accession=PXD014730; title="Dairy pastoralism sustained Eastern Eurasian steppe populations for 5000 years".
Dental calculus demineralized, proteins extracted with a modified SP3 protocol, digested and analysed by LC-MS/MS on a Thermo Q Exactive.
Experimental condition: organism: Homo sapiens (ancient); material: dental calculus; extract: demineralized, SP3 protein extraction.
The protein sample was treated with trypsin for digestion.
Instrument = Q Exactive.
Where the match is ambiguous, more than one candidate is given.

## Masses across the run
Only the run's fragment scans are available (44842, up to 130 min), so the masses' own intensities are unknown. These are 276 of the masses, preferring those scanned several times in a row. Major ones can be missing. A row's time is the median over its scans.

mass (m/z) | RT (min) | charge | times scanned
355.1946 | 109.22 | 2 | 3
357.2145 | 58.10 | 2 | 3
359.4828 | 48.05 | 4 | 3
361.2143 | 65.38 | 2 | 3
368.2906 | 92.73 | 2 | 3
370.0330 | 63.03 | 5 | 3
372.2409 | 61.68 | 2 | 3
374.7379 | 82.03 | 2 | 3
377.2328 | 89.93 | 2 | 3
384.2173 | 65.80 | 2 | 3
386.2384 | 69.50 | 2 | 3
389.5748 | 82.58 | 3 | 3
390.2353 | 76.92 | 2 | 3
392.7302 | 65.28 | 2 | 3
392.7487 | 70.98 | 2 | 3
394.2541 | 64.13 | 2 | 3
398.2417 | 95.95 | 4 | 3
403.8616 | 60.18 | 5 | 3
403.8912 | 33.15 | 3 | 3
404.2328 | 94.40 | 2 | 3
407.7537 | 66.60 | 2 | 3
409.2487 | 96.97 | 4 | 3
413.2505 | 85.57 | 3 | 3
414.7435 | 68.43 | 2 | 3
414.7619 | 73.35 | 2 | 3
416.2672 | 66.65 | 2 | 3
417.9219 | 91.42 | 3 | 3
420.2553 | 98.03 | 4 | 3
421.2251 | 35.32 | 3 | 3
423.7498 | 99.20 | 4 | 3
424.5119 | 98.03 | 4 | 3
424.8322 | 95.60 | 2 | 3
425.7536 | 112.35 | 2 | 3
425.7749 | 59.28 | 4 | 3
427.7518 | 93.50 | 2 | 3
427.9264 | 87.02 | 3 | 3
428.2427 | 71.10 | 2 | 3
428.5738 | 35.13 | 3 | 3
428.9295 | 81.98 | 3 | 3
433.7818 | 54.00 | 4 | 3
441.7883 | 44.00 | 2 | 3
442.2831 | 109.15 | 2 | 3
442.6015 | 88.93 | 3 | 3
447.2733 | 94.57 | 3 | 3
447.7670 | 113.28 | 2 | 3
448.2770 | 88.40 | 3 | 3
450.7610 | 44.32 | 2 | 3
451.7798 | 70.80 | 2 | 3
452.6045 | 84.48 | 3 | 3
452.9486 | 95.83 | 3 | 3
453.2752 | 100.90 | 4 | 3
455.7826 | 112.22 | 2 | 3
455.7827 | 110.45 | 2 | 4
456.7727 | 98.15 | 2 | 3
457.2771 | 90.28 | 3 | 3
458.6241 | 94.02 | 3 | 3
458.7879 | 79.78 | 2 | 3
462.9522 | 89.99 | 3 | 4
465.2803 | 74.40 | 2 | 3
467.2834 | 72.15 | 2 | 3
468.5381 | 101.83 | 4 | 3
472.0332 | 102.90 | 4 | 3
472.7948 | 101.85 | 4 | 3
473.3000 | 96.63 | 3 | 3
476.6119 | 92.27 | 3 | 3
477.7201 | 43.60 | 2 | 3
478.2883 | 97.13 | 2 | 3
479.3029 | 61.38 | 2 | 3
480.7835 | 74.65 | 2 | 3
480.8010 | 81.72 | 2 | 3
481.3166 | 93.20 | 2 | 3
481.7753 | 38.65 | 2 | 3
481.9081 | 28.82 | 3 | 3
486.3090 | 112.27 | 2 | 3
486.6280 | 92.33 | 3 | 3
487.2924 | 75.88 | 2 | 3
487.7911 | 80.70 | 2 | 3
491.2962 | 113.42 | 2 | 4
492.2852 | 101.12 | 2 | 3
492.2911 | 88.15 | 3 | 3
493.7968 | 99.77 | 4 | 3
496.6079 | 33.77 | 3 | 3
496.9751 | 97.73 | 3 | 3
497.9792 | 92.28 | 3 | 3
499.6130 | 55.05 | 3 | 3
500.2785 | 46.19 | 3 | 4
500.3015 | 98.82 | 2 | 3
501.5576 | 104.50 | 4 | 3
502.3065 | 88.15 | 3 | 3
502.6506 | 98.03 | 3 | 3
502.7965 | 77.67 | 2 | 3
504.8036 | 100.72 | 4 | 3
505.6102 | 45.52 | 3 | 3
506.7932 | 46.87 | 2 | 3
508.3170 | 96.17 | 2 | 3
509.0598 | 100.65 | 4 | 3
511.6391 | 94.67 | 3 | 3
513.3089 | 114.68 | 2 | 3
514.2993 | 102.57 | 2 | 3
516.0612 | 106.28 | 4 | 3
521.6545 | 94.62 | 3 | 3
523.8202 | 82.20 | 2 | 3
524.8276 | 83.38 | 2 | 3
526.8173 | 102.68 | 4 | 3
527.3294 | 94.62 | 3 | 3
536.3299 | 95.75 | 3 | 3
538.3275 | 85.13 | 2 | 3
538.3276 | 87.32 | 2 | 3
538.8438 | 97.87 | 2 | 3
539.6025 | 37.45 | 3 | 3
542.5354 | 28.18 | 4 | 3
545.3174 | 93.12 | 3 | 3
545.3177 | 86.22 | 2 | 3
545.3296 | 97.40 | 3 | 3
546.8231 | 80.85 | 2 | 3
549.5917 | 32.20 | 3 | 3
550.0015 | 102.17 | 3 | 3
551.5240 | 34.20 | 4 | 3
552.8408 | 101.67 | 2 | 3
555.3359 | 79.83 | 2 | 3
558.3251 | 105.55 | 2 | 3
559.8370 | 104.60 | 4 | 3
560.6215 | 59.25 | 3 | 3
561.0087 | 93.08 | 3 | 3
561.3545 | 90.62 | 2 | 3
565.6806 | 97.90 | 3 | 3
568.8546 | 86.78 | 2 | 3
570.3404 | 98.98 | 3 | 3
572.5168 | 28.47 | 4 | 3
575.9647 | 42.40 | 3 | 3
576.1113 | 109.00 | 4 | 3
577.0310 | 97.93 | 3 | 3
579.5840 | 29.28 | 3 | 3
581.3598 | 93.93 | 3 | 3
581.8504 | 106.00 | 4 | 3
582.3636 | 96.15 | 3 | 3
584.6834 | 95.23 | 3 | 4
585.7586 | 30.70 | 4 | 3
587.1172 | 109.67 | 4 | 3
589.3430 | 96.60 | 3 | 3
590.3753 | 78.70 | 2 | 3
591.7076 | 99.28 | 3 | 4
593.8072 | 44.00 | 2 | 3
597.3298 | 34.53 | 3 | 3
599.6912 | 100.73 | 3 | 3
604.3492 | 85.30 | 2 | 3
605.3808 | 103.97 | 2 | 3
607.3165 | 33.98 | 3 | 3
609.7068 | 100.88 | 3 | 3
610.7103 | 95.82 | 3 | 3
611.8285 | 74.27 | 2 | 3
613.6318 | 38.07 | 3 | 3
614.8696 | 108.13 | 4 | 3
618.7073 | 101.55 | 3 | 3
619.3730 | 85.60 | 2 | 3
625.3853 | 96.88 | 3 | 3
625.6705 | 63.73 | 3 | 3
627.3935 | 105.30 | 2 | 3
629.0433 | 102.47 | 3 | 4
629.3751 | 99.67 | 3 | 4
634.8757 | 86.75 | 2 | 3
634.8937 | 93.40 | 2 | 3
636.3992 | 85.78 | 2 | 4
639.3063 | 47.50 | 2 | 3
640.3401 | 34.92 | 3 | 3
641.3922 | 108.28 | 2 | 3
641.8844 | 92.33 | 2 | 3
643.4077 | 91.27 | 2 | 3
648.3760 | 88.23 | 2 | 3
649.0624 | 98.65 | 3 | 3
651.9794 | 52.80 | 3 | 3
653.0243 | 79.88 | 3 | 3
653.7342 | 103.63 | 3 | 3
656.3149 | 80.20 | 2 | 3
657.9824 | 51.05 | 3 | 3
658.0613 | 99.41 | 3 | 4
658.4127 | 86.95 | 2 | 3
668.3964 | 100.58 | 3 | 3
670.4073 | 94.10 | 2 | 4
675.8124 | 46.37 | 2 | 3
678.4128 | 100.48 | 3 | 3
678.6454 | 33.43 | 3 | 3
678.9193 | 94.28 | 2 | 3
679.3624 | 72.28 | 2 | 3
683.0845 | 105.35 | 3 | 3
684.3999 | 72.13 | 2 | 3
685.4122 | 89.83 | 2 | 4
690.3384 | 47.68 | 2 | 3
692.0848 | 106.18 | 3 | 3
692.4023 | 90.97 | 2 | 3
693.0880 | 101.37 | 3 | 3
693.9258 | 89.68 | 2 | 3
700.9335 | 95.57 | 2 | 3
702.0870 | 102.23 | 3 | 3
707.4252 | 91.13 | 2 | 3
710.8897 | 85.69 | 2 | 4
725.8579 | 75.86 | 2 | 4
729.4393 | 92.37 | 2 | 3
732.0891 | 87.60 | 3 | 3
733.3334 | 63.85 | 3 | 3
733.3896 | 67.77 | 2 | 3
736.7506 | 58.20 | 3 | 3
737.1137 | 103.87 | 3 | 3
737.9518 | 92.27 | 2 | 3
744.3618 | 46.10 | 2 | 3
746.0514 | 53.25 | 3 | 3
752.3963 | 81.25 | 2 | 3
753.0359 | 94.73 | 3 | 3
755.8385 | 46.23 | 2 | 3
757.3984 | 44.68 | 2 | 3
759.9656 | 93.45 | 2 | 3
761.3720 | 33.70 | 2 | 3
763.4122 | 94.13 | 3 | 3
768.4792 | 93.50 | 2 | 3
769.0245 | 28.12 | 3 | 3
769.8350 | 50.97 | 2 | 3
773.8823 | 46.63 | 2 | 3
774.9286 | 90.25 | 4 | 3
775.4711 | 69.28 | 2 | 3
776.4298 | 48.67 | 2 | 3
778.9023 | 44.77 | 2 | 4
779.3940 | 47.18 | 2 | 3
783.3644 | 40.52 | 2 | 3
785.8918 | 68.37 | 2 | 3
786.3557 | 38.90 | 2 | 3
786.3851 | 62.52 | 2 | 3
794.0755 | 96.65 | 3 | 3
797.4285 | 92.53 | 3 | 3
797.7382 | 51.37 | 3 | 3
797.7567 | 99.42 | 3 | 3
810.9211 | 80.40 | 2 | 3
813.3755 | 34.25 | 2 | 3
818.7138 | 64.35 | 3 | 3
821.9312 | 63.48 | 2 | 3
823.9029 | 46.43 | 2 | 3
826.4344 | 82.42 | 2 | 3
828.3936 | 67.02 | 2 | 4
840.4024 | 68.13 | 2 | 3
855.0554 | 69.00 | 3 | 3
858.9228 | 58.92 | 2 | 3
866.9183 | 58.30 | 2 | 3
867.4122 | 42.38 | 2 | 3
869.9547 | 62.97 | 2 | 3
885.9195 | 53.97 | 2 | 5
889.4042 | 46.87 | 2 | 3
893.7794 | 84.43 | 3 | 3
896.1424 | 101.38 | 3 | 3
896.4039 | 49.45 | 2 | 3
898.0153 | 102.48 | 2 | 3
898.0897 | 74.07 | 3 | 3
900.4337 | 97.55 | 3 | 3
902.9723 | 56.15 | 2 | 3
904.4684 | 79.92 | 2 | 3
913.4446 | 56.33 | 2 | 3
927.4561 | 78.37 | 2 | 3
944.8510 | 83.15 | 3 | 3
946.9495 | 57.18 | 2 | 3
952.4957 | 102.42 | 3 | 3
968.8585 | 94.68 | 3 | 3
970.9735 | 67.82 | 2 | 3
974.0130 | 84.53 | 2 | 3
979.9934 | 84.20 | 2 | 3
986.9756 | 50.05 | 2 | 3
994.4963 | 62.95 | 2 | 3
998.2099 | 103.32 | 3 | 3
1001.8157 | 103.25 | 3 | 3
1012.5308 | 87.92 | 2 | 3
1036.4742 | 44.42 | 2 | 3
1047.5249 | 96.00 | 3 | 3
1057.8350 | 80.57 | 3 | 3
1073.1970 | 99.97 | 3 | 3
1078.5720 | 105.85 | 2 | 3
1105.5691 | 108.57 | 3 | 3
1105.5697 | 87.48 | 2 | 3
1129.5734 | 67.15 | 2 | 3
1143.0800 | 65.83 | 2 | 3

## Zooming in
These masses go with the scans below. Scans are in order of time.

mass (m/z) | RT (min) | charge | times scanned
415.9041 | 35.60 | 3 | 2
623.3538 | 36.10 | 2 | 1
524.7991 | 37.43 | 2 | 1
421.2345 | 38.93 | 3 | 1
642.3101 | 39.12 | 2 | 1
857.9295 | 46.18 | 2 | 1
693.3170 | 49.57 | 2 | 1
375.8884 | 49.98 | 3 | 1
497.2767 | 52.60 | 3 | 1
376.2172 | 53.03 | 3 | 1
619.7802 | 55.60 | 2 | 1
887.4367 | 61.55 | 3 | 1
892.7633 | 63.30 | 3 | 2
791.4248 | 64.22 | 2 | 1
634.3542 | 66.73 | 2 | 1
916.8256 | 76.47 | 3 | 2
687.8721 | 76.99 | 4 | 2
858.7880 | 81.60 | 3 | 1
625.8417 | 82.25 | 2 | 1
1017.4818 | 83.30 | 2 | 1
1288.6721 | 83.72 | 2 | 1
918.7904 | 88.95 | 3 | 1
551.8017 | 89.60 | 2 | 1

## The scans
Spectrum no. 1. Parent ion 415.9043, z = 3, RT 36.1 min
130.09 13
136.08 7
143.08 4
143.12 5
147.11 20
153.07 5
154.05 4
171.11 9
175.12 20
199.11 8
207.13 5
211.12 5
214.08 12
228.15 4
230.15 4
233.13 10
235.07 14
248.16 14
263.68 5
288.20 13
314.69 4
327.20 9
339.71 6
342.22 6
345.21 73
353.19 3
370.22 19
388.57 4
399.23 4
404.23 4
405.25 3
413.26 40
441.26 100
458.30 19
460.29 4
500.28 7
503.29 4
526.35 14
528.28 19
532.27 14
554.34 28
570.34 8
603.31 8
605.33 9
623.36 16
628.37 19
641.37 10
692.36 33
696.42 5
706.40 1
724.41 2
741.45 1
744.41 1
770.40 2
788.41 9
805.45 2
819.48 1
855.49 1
Likeliest peptide: ARAAALSM(ox)IPTK
Est. probability: 99%
Fragment assignments:
130.09  y1-NH3+
143.08  internal AA
147.11  y1+
171.11  internal PT-CO
199.11  internal PT
211.12  b2-NH3+
228.15  b2+
230.15  y2-H2O+
235.07  internal SM(ox)
248.16  y2+
327.20  y3-H2O+
342.22  a4+
345.21  y3+
353.19  b4-NH3+
370.22  b4+
413.26  a5+
441.26  b5+
458.30  y4+
526.35  a6+
554.34  b6+
605.33  y5+
623.36  b7-H2O+
628.37  y6-CH4SO+
641.37  b7+
692.36  y6+
724.41  b8-CH4SO+
741.45  y7-CH4SO+
770.40  b8-H2O+
788.41  b8+
805.45  y7+

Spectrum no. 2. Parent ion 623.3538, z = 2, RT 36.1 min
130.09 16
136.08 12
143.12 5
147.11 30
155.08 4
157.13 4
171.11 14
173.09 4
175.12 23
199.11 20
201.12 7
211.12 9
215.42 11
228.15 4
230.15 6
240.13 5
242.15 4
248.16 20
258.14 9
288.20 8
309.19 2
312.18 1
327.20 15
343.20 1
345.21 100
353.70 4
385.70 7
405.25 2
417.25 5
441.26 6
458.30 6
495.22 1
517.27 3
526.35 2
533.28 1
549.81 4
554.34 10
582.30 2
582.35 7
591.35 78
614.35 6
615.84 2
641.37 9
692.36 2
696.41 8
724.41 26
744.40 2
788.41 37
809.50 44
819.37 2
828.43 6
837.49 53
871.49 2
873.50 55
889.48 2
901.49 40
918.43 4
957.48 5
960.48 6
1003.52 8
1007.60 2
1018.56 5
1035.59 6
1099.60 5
Same neutral mass as scan 1, in a different charge state and at about the same time. Recurring here: scan 1's b6+, b7+, b8+, y1+, y2+, y3+, y4+ and y6+.
Likeliest peptide: ARAAALSM(ox)IPTK
Est. probability: 99%
Fragment assignments:
130.09  y1-NH3+
147.11  y1+
171.11  internal PT-CO
199.11  internal PT
201.12  internal LS
211.12  b2-NH3+
228.15  b2+
230.15  y2-H2O+
248.16  y2+
312.18  b7-H2O++
327.20  y3-H2O+
343.20  internal AALS
345.21  y3+
385.70  b8-H2O++
441.26  b5+
458.30  y4+
526.35  a6+
554.34  b6+
591.35  p-CH4SO++
614.35  p-H2O++
641.37  b7+
692.36  y6+
724.41  b8-CH4SO+
788.41  b8+
837.49  b9-CH4SO+
873.50  a9+
901.49  b9+
1018.56  y10+
1035.59  b11-CH4SO+
1099.60  b11+

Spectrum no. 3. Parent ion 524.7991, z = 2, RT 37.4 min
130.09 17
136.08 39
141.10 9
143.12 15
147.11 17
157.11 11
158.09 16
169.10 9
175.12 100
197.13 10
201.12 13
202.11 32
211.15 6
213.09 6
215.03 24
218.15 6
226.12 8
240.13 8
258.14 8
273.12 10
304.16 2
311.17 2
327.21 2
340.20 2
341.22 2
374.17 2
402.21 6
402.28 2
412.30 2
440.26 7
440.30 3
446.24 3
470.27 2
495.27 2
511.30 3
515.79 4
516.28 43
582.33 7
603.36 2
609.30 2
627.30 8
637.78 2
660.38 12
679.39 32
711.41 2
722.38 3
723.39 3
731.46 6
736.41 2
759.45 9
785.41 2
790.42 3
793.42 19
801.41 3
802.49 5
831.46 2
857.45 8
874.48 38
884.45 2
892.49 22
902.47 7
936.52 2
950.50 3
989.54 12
Likeliest peptide: RVALYGVDR
Est. probability: 99%
Fragment assignments:
136.08  Imm-Y
157.11  y1-H2O+
158.09  y1-NH3+
175.12  y1+
273.12  y2-NH3+
327.21  b3+
412.30  a4+
440.30  b4+
446.24  y4+
515.79  p-H2O++
516.28  p-NH3++
603.36  b5+
609.30  y5+
660.38  b6+
722.38  y6+
731.46  a7+
759.45  b7+
793.42  y7+
857.45  b8-NH3+
874.48  b8+
892.49  y8+

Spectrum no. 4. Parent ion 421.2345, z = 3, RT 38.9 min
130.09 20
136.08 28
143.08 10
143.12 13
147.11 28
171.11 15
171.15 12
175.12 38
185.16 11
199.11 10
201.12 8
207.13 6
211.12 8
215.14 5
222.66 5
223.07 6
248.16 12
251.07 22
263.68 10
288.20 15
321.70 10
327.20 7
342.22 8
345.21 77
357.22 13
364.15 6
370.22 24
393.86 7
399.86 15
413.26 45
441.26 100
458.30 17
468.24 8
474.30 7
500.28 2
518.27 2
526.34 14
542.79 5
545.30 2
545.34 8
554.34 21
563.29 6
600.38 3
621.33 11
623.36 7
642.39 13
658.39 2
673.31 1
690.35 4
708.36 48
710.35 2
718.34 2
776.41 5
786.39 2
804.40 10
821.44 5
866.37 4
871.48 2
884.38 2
Compared with scan 2, the neutral mass is about 15.99 Da heavier. Shared peaks include that scan's b5+, b6+, y1+, y2+, y3+ and y4+. Shifted by that mass: that scan's b8+ to 804.40, y6+ to 708.36.
Likeliest peptide: ARAAALSM(diox)IPTK
Est. probability: 90%
Fragment assignments:
130.09  y1-NH3+
143.08  internal AA
147.11  y1+
171.11  internal PT-CO
199.11  internal PT
201.12  internal LS
211.12  b2-NH3+
223.07  internal SM(diox)-CO
248.16  y2+
251.07  internal SM(diox)
327.20  y3-H2O+
342.22  a4+
345.21  y3+
364.15  internal LSM(diox)
370.22  b4+
413.26  a5+
441.26  b5+
458.30  y4+
526.34  a6+
554.34  b6+
621.33  y5+
623.36  b7-H2O+
690.35  y6-H2O+
708.36  y6+
776.41  a8+
786.39  b8-H2O+
804.40  b8+
821.44  y7+

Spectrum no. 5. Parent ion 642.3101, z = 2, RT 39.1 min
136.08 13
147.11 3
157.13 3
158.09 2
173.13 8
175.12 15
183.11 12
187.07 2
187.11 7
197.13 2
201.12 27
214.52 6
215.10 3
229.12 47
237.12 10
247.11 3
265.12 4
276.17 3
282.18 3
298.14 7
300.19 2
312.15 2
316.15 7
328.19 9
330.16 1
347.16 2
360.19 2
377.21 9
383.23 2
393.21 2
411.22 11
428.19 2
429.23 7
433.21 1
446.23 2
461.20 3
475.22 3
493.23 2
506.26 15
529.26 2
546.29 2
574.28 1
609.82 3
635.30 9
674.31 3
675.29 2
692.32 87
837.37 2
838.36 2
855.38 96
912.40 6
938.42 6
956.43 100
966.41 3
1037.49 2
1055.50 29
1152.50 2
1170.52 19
Likeliest peptide: IDVTYGEETTR
Est. probability: 99%
Fragment assignments:
136.08  Imm-Y
158.09  y1-NH3+
175.12  y1+
187.07  internal GE
187.11  internal DV-CO
201.12  a2+
215.10  internal DV
229.12  b2+
237.12  internal TY-CO
247.11  internal TY-H2O
265.12  internal TY
276.17  y2+
298.14  internal DVT-H2O
300.19  a3+
316.15  internal DVT
328.19  b3+
360.19  y3-NH3+
377.21  y3+
411.22  b4-H2O+
428.19  y7++
429.23  b4+
506.26  y4+
574.28  b5-H2O+
635.30  y5+
674.31  y6-H2O+
675.29  y6-NH3+
692.32  y6+
837.37  y7-H2O+
838.36  y7-NH3+
855.38  y7+
938.42  y8-H2O+
956.43  y8+
1037.49  y9-H2O+
1055.50  y9+
1152.50  y10-H2O+
1170.52  y10+

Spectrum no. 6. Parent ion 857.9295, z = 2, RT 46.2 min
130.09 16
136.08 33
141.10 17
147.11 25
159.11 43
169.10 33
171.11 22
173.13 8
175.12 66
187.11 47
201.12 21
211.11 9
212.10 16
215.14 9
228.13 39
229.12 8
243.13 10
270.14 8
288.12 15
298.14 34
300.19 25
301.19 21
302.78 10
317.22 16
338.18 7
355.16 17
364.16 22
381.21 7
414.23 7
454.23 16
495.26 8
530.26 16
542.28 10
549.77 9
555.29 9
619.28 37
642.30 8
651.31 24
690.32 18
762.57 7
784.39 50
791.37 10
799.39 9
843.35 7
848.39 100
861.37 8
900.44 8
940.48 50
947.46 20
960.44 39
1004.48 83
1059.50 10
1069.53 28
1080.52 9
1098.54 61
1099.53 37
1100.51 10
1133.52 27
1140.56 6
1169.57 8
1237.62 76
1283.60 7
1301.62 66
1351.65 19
Likeliest peptide: SVINPAEGVGTAPMTDR
Est. probability: 99%
Fragment assignments:
159.11  a2+
169.10  b2-H2O+
175.12  y1+
187.11  b2+
212.10  internal NP
228.13  internal IN
270.14  internal TAP
298.14  internal PAE
300.19  b3+
355.16  internal PAEG
414.23  b4+
454.23  internal PAEGV
619.28  y5+
642.30  y13-H2O++
651.31  y13++
690.32  y6+
791.37  y7+
848.39  y8+
947.46  y9+
1004.48  y10+
1133.52  y11+
1283.60  y13-H2O+
1301.62  y13+

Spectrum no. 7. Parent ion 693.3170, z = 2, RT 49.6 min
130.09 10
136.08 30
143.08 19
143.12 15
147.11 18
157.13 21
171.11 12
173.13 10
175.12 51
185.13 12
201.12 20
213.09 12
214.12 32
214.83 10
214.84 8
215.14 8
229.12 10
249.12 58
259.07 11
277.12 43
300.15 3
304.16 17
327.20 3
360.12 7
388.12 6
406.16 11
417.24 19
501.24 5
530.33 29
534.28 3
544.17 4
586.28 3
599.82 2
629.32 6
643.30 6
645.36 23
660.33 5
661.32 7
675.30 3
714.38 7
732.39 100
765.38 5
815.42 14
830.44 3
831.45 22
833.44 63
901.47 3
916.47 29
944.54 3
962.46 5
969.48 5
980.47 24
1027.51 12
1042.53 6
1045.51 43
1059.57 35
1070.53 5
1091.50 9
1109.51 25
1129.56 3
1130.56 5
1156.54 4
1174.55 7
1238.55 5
Likeliest peptide: FEEM(ox)TSDLLER
Est. probability: 99%
Fragment assignments:
175.12  y1+
201.12  internal DL-CO
229.12  internal DL
249.12  a2+
277.12  b2+
304.16  y2+
406.16  b3+
417.24  y3+
530.33  y4+
645.36  y5+
661.32  p-CH4SO++
714.38  y6-H2O+
732.39  y6+
815.42  y7-H2O+
833.44  y7+
916.47  y8-CH4SO+
962.46  y8-H2O+
980.47  y8+
1045.51  y9-CH4SO+
1091.50  y9-H2O+
1109.51  y9+
1174.55  y10-CH4SO+
1238.55  y10+

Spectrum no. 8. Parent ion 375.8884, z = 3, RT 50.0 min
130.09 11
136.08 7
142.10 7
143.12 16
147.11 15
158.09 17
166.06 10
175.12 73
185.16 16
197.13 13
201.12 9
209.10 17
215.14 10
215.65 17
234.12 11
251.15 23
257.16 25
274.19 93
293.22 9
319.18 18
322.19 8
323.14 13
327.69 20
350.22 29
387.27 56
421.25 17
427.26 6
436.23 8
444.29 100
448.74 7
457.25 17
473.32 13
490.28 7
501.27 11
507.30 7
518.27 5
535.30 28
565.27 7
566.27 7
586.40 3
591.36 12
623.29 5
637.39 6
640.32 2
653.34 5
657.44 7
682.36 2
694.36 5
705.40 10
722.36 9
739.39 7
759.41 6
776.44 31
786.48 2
Likeliest peptide: VLHANFGIVR
Est. probability: 99%
Fragment assignments:
158.09  y1-NH3+
175.12  y1+
185.16  a2+
209.10  internal HA
251.15  internal LH
257.16  y2-NH3+
274.19  y2+
322.19  internal LHA
323.14  internal HAN
350.22  b3+
387.27  y3+
421.25  b4+
427.26  y4-NH3+
436.23  internal LHAN
444.29  y4+
448.74  y8-NH3++
457.25  y8++
507.30  a5+
518.27  b5-NH3+
535.30  b5+
591.36  y5+
682.36  b6+
705.40  y6+
722.36  b7-NH3+
739.39  b7+
759.41  y7-NH3+
776.44  y7+

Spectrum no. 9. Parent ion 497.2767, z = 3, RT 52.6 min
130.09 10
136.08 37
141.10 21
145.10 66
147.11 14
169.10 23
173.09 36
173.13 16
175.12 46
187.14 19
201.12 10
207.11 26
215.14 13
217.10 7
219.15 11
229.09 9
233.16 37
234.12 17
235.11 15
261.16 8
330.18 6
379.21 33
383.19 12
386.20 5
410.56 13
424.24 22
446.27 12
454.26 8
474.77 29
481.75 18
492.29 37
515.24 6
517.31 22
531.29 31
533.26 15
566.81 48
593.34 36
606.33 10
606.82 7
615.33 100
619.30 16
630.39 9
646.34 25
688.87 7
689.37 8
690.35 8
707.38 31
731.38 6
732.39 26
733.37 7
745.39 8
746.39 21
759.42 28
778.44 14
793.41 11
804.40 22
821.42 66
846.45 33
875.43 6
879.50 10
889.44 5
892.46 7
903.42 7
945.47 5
Likeliest peptide: IFPAVDVAASSTRR
Est. probability: 99%
Fragment assignments:
175.12  y1+
233.16  a2+
261.16  b2+
330.18  y6-H2O++
383.19  internal PAVD
410.56  y12+++
424.24  y8++
481.75  y9++
531.29  y10++
566.81  y11++
606.33  y5+
606.82  y12-NH3++
615.33  y12++
688.87  y13++
731.38  y7-NH3+
945.47  y9-NH3+

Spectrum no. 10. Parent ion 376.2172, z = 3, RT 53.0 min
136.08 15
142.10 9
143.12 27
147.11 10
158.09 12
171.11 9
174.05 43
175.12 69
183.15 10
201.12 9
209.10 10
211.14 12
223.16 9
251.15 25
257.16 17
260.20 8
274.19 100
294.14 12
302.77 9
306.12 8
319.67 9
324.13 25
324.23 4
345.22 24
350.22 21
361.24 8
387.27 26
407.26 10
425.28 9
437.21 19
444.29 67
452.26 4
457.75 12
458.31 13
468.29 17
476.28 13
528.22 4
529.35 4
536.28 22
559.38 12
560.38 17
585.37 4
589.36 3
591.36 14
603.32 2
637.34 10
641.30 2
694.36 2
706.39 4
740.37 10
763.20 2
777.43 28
Against scan 8, the neutral mass is about 0.99 Da heavier. Shared peaks include scan 8's b3+, y1+, y2+, y3+, y4+ and y5+. Shifted by that mass, divided by the ion's charge: scan 8's b5+ to 536.28, b7+ to 740.37, y6+ to 706.39, y7+ to 777.43, y8++ to 457.75.
Likeliest peptide: VLHAN(deam)FGIVR
Est. probability: 99%
Fragment assignments:
143.12  internal GI-CO
158.09  y1-NH3+
171.11  internal GI
175.12  y1+
209.10  internal HA
223.16  internal LH-CO
251.15  internal LH
257.16  y2-NH3+
274.19  y2+
324.13  internal HAN(deam)
350.22  b3+
387.27  y3+
437.21  internal LHAN(deam)
444.29  y4+
457.75  y8++
536.28  b5+
591.36  y5+
706.39  y6+
740.37  b7+
777.43  y7+

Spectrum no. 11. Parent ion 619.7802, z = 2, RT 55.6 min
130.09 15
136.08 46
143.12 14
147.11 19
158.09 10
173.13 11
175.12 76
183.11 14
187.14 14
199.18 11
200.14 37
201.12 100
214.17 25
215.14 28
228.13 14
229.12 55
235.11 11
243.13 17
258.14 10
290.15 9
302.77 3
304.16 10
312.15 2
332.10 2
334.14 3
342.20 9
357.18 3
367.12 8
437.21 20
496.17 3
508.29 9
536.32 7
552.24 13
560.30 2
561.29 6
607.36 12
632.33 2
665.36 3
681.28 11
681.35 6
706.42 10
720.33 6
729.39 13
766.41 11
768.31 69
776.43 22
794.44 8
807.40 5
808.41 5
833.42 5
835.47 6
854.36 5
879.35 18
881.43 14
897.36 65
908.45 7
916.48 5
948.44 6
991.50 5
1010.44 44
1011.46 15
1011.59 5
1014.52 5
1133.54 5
Likeliest peptide: DLLESQ(deam)DFDR
Est. probability: 99%
Fragment assignments:
158.09  y1-NH3+
175.12  y1+
201.12  a2+
215.14  internal LE-CO
229.12  b2+
243.13  internal LE
290.15  y2+
332.10  internal SQ(deam)D
342.20  b3+
437.21  y3+
552.24  y4+
681.28  y5+
768.31  y6+
879.35  y7-H2O+
897.36  y7+
1010.44  y8+

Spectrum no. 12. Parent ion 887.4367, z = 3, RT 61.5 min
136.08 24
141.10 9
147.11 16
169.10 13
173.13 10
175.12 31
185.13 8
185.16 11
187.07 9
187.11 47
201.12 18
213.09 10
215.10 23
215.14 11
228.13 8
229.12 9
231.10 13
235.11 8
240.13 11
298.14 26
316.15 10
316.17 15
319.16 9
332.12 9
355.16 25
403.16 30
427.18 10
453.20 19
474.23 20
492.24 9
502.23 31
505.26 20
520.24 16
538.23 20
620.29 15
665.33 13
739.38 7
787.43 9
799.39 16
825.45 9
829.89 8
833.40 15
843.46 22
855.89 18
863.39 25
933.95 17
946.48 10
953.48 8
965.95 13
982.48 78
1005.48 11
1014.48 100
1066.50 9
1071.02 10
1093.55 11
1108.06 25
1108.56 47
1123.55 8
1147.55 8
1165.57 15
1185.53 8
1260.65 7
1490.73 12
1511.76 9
Likeliest peptide: ADFSVIPPEEPATSEKVPIDSEM(ox)R
Est. probability: 90%
Fragment assignments:
175.12  y1+
187.07  b2+
298.14  internal EPA
316.15  internal IDS
403.16  b4-H2O+
427.18  internal EEPA
453.20  internal PPEE
474.23  y4-CH4SO+
492.24  a5+
502.23  b5-H2O+
520.24  b5+
538.23  y4+
799.39  y7-CH4SO+
863.39  y7+
933.95  y17-CH4SO++
965.95  y17++
982.48  y18-CH4SO++
1005.48  y18-H2O++
1014.48  y18++
1071.02  y19++
1511.76  y14-CH4SO+

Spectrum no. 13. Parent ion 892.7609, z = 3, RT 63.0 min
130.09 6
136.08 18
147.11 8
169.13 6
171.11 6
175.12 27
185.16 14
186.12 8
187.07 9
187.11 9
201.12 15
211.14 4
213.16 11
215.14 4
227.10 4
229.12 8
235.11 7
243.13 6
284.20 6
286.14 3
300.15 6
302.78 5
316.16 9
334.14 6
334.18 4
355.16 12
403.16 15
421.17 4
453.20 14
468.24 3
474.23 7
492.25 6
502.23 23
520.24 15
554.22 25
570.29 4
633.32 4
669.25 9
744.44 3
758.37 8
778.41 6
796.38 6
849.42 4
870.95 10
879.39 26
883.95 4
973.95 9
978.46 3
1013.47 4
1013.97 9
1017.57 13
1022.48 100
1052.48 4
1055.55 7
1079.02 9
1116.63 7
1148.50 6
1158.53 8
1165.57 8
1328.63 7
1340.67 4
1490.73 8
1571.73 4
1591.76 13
Relative to scan 12, this peptide measures about 15.97 Da heavier. The peaks in common include scan 12's b2+, b5+ and y1+. Moved by the same mass, divided by the ion's charge: scan 12's y17++ to 973.95, y18++ to 1022.48, y19++ to 1079.02.
Likeliest peptide: ADFSVIPPEEPATSEKVPIDSEM(diox)R
Est. probability: 85%
Close rivals: anything else (15%)
Fragment assignments:
175.12  y1+
185.16  internal VI-CO
187.07  b2+
187.11  internal SV
201.12  internal ID-CO
211.14  internal IP
213.16  internal VI
227.10  internal PE
229.12  internal ID
235.11  internal FS
316.16  internal FSV-H2O
334.14  b3+
334.18  internal FSV
403.16  b4-H2O+
421.17  b4+
453.20  internal PPEE
492.25  a5+
502.23  b5-H2O+
520.24  b5+
554.22  y4+
633.32  b6+
669.25  y5+
796.38  y14++
879.39  y7+
973.95  y17++
978.46  y8+
1013.47  y18-H2O++
1013.97  y18-NH3++
1022.48  y18++
1079.02  y19++
1591.76  y14+

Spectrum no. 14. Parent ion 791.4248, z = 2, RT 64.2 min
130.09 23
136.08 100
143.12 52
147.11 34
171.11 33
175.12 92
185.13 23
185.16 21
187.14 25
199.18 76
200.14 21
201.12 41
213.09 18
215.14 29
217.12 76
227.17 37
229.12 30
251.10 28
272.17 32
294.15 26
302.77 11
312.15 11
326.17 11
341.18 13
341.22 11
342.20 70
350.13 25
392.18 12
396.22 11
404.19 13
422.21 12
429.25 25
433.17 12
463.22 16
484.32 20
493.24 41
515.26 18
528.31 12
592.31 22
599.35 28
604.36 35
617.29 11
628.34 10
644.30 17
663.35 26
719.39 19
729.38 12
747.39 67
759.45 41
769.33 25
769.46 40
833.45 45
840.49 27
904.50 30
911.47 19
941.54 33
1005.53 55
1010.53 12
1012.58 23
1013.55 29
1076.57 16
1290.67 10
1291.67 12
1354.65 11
Likeliest peptide: LLDYATAGLAVAQM(ox)K isolated at M+1
Est. probability: 99%
Fragment assignments:
130.09  y1-NH3+
136.08  Imm-Y
147.11  y1+
199.18  a2+
227.17  b2+
294.15  y2+
341.22  internal GLAV
342.20  b3+
350.13  internal DYA
392.18  internal LDY
404.19  y3-H2O+
422.21  y3+
429.25  y4-CH4SO+
463.22  internal LDYA
493.24  y4+
528.31  y5-CH4SO+
592.31  y5+
599.35  y6-CH4SO+
663.35  y6+
769.46  y8-CH4SO+
833.45  y8+
840.49  y9-CH4SO+
904.50  y9+
941.54  y10-CH4SO+
1005.53  y10+
1012.58  y11-CH4SO+
1076.57  y11+
1290.67  y13-CH4SO+
1291.67  y13-CH4SO+ isotope

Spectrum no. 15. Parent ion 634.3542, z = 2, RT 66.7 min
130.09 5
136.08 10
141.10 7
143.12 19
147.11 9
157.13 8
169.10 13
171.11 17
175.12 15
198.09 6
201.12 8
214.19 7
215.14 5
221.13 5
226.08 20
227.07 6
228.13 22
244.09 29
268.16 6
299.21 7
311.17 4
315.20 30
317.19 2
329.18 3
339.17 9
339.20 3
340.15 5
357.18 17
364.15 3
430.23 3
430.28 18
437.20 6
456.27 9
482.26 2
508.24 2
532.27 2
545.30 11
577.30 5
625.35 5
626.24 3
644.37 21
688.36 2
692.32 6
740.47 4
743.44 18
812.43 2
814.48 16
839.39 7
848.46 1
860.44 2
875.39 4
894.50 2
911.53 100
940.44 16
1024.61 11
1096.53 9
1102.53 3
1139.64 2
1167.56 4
Likeliest peptide: QDLPAVVDLAAR
Est. probability: 99%
Fragment assignments:
141.10  internal PA-CO
143.12  internal AV-CO
169.10  internal PA
171.11  internal AV
175.12  y1+
226.08  b2-H2O+
227.07  b2-NH3+
244.09  b2+
268.16  internal PAV
317.19  y3+
329.18  a3+
339.17  b3-H2O+
340.15  b3-NH3+
357.18  b3+
430.28  y4+
437.20  b4-NH3+
456.27  y9++
482.26  internal PAVVD
508.24  b5-NH3+
545.30  y5+
625.35  p-H2O++
644.37  y6+
743.44  y7+
814.48  y8+
894.50  y9-NH3+
911.53  y9+
1024.61  y10+
1139.64  y11+

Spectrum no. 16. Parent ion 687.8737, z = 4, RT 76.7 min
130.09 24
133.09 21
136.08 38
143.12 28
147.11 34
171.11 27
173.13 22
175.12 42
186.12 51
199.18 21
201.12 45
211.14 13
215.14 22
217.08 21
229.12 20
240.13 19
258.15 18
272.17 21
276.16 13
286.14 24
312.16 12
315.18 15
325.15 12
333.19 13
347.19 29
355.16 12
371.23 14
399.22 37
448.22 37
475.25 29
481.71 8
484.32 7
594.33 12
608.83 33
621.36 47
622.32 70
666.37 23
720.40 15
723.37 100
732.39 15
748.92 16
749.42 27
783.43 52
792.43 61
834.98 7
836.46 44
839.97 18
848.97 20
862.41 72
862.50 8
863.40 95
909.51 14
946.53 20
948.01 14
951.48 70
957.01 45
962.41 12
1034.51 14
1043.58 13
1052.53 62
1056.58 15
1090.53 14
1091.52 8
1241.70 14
Likeliest peptide: GKFDGLAVRVPTPTGSLTDLTFQAEK
Est. probability: 99%
Fragment assignments:
130.09  y1-NH3+
143.12  internal GL-CO
147.11  y1+
171.11  internal GL
173.13  internal SL-CO
186.12  b2+
201.12  internal SL
215.14  internal LT
217.08  internal TD
229.12  internal DL
258.15  y2-H2O+
276.16  y2+
286.14  internal DGL
315.18  b3-H2O+
333.19  b3+
347.19  y3+
448.22  b4+
475.25  y4+
621.36  b12++
622.32  y5+
720.40  b14++
723.37  y6+
748.92  b15++
749.42  b15++ isotope
783.43  b16-H2O++
792.43  b16++
836.46  y7+
839.97  b17-H2O++
848.97  b17++
948.01  b19-H2O++
951.48  y8+
957.01  b19++
1034.51  y9-H2O+
1052.53  y9+
1241.70  b12+

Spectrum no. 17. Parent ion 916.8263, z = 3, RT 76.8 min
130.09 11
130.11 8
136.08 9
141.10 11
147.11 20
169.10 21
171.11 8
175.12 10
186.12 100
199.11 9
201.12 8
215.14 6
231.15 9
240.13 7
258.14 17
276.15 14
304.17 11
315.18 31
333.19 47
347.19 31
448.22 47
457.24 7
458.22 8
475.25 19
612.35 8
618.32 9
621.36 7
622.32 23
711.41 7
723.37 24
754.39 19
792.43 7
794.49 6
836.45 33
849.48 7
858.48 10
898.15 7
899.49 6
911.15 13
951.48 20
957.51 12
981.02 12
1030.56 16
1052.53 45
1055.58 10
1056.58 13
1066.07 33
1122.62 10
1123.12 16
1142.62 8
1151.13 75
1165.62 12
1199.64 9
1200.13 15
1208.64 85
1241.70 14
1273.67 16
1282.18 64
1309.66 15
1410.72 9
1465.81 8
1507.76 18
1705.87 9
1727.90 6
The same neutral mass as scan 16, in a different charge state and at about the same time. The peaks in common include that scan's y2+, y3+, y4+, y5+, y6+, y7+, y8+ and y9+.
Likeliest peptide: GKFDGLAVRVPTPTGSLTDLTFQAEK
Est. probability: 99%
Fragment assignments:
130.09  y1-NH3+
147.11  y1+
169.10  b2-NH3+
171.11  internal GL
186.12  b2+
199.11  internal PT
201.12  internal SL
215.14  internal LT
258.14  y2-H2O+
276.15  y2+
315.18  b3-H2O+
333.19  b3+
347.19  y3+
448.22  b4+
457.24  y4-H2O+
458.22  y4-NH3+
475.25  y4+
612.35  b12-H2O++
618.32  b6+
621.36  b12++
622.32  y5+
723.37  y6+
754.39  y14++
792.43  b16++
836.45  y7+
899.49  b18++
911.15  p-NH3+++
951.48  y8+
981.02  y18++
1030.56  y19++
1052.53  y9+
1066.07  y20++
1122.62  y21++
1123.12  y21++ isotope
1142.62  y22-NH3++
1151.13  y22++
1165.62  y10+
1199.64  y23-H2O++
1200.13  y23-NH3++
1208.64  y23++
1241.70  b12+
1273.67  y24-NH3++
1282.18  y24++
1309.66  y12+
1410.72  y13+
1507.76  y14+
1705.87  y16+

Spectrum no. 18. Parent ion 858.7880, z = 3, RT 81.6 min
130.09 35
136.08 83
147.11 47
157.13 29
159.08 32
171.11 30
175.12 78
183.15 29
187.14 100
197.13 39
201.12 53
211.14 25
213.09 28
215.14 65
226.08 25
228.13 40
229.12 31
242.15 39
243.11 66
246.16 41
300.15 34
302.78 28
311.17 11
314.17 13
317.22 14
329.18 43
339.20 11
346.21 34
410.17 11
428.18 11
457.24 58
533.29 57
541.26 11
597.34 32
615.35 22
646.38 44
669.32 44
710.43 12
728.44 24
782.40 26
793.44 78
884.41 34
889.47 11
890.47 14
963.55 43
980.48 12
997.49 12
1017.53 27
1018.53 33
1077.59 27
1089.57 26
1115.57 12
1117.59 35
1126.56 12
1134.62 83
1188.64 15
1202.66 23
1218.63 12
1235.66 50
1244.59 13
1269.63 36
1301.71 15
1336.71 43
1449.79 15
Likeliest peptide: TLNQPDSQLQLTTGNGLFLSEGLK
Est. probability: 99%
Fragment assignments:
130.09  y1-NH3+
147.11  y1+
159.08  internal TG
171.11  internal GL
187.14  a2+
197.13  b2-H2O+
201.12  internal LS
213.09  internal PD
215.14  b2+
228.13  internal LN
242.15  internal QL
243.11  internal NQ
300.15  internal EGL
311.17  b3-H2O+
317.22  y3+
329.18  b3+
428.18  internal QPDS
457.24  b4+
533.29  y5+
541.26  internal PDSQL
646.38  y6+
669.32  b6+
793.44  y7+
884.41  b8+
963.55  y9+
980.48  b9-NH3+
997.49  b9+
1077.59  y10+
1117.59  y11-NH3+
1134.62  y11+
1218.63  y12-NH3+
1235.66  y12+
1336.71  y13+
1449.79  y14+

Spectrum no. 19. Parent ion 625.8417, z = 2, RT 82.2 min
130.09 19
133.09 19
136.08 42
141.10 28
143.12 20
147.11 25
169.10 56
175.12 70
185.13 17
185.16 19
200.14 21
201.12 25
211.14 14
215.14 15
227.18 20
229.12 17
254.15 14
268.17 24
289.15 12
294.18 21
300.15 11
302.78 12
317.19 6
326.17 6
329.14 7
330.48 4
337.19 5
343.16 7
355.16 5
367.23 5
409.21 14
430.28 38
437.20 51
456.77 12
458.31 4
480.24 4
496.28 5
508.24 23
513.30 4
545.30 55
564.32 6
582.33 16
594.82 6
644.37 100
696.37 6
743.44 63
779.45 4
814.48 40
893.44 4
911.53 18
Compared with scan 15, this peptide measures about 17.03 Da lighter. The peaks in common include that scan's y1+, y3+, y4+, y5+, y6+, y7+, y8+ and y9+.
Likeliest peptide: (pyro)-QDLPAVVDLAAR
Est. probability: 99%
Fragment assignments:
141.10  internal PA-CO
169.10  internal PA
175.12  y1+
185.13  internal LA
201.12  internal DL-CO
211.14  internal LP
229.12  internal DL
268.17  internal PAV
300.15  internal DLA
317.19  y3+
326.17  internal DLP
367.23  internal PAVV
409.21  a4+
430.28  y4+
437.20  b4+
480.24  a5+
508.24  b5+
545.30  y5+
644.37  y6+
743.44  y7+
814.48  y8+
911.53  y9+

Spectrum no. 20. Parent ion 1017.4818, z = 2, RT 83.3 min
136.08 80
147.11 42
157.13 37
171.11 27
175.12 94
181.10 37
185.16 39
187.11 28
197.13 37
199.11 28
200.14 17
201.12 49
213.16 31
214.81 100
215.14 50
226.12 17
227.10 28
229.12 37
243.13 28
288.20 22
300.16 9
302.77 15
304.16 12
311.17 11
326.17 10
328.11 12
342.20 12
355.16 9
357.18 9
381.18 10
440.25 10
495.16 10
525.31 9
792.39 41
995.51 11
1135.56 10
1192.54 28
Likeliest peptide: unknown

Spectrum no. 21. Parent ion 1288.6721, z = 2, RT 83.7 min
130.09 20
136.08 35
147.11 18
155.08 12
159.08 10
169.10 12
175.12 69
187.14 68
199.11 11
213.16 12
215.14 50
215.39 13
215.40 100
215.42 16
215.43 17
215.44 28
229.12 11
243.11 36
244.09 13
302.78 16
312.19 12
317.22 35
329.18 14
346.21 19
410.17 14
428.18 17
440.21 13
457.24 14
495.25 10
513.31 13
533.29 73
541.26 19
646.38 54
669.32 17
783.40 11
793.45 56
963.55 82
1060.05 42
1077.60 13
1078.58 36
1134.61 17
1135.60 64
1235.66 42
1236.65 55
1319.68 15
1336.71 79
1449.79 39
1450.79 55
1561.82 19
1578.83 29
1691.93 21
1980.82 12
Likeliest peptide: TLNQPDSQLQ(deam)LTTGNGLFLSEGLK isolated at M+1
Est. probability: 90%
Fragment assignments:
130.09  y1-NH3+
147.11  y1+
159.08  internal TG
187.14  a2+
215.14  b2+
243.11  internal NQ
317.22  y3+
329.18  b3+
428.18  internal QPDS
440.21  b4-NH3+
457.24  b4+
533.29  y5+
541.26  internal PDSQL
646.38  y6+
669.32  b6+
793.45  y7+
963.55  y9+
1060.05  y20++
1077.60  y10+
1134.61  y11+
1135.60  y11+ isotope
1235.66  y12+
1319.68  y13-NH3+
1336.71  y13+
1449.79  y14+
1450.79  y14+ isotope
1561.82  y15-NH3+
1578.83  y15+
1691.93  y16+

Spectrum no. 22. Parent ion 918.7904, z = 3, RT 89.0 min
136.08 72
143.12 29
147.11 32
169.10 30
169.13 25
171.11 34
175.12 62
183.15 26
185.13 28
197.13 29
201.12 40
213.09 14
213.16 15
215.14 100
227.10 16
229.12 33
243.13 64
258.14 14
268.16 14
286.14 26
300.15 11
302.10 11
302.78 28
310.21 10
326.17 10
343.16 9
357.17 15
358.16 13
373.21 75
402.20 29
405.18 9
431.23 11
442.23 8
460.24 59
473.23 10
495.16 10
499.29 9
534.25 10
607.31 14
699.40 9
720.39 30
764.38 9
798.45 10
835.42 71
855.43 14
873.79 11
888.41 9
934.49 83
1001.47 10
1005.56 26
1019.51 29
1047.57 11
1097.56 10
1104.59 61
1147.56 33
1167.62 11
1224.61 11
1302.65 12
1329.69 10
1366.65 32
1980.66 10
Likeliest peptide: IEDGFSLKEQLQDM(ox)GLVDLFSPEK
Est. probability: 99%
Fragment assignments:
143.12  internal GL-CO
147.11  y1+
171.11  internal GL
201.12  internal SL
213.16  internal LV
215.14  a2+
227.10  internal PE
229.12  internal DL
243.13  b2+
258.14  y2-H2O+
302.10  internal EDG
357.17  internal LQD
358.16  b3+
373.21  y3+
442.23  y4-H2O+
460.24  y4+
499.29  internal LKEQ
607.31  y5+
720.39  y6+
835.42  y7+
934.49  y8+
1047.57  y9+
1104.59  y10+
1147.56  b10+
1302.65  y12-CH4SO+
1366.65  y12+

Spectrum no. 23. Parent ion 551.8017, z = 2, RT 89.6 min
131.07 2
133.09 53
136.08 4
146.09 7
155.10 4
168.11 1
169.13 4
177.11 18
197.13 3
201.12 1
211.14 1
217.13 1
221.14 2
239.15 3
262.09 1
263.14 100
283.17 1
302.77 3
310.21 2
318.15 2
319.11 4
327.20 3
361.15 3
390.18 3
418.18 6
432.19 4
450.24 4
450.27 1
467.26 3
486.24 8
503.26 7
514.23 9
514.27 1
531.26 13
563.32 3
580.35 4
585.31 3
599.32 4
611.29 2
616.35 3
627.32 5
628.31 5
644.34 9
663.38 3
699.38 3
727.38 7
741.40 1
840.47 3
Likeliest peptide: LGM(ox)NVIPVPF
Est. probability: 99%
Fragment assignments:
169.13  internal PV-CO
197.13  internal PV
211.14  internal IP
262.09  internal M(ox)N
263.14  y2+
310.21  internal VIP
318.15  b3+
319.11  internal GM(ox)N
327.20  internal NVI
361.15  internal M(ox)NV
418.18  internal GM(ox)NV
432.19  b4+
467.26  b5-CH4SO+
503.26  a5+
514.23  b5-NH3+
531.26  b5+
580.35  b6-CH4SO+
616.35  a6+
627.32  b6-NH3+
644.34  b6+
741.40  b7+
840.47  b8+

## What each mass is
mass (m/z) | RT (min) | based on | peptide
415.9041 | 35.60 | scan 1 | ARAAALSM(ox)IPTK
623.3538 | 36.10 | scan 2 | ARAAALSM(ox)IPTK
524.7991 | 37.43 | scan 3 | RVALYGVDR
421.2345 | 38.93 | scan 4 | ARAAALSM(diox)IPTK
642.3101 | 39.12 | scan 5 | IDVTYGEETTR
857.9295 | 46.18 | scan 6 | SVINPAEGVGTAPMTDR
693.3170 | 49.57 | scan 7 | FEEM(ox)TSDLLER
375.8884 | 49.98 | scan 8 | VLHANFGIVR
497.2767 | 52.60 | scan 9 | IFPAVDVAASSTRR
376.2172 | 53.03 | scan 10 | VLHAN(deam)FGIVR
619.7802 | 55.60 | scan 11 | DLLESQ(deam)DFDR
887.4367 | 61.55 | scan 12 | ADFSVIPPEEPATSEKVPIDSEM(ox)R
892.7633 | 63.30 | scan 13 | ADFSVIPPEEPATSEKVPIDSEM(diox)R
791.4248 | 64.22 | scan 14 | LLDYATAGLAVAQM(ox)K isolated at M+1
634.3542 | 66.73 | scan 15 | QDLPAVVDLAAR
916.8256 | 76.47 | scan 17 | GKFDGLAVRVPTPTGSLTDLTFQAEK
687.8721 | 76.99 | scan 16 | GKFDGLAVRVPTPTGSLTDLTFQAEK
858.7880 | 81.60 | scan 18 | TLNQPDSQLQLTTGNGLFLSEGLK
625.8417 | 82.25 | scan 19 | (pyro)-QDLPAVVDLAAR
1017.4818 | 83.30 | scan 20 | unassigned
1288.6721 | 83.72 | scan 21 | TLNQPDSQLQ(deam)LTTGNGLFLSEGLK isolated at M+1
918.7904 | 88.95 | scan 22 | IEDGFSLKEQLQDM(ox)GLVDLFSPEK
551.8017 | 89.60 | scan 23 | LGM(ox)NVIPVPF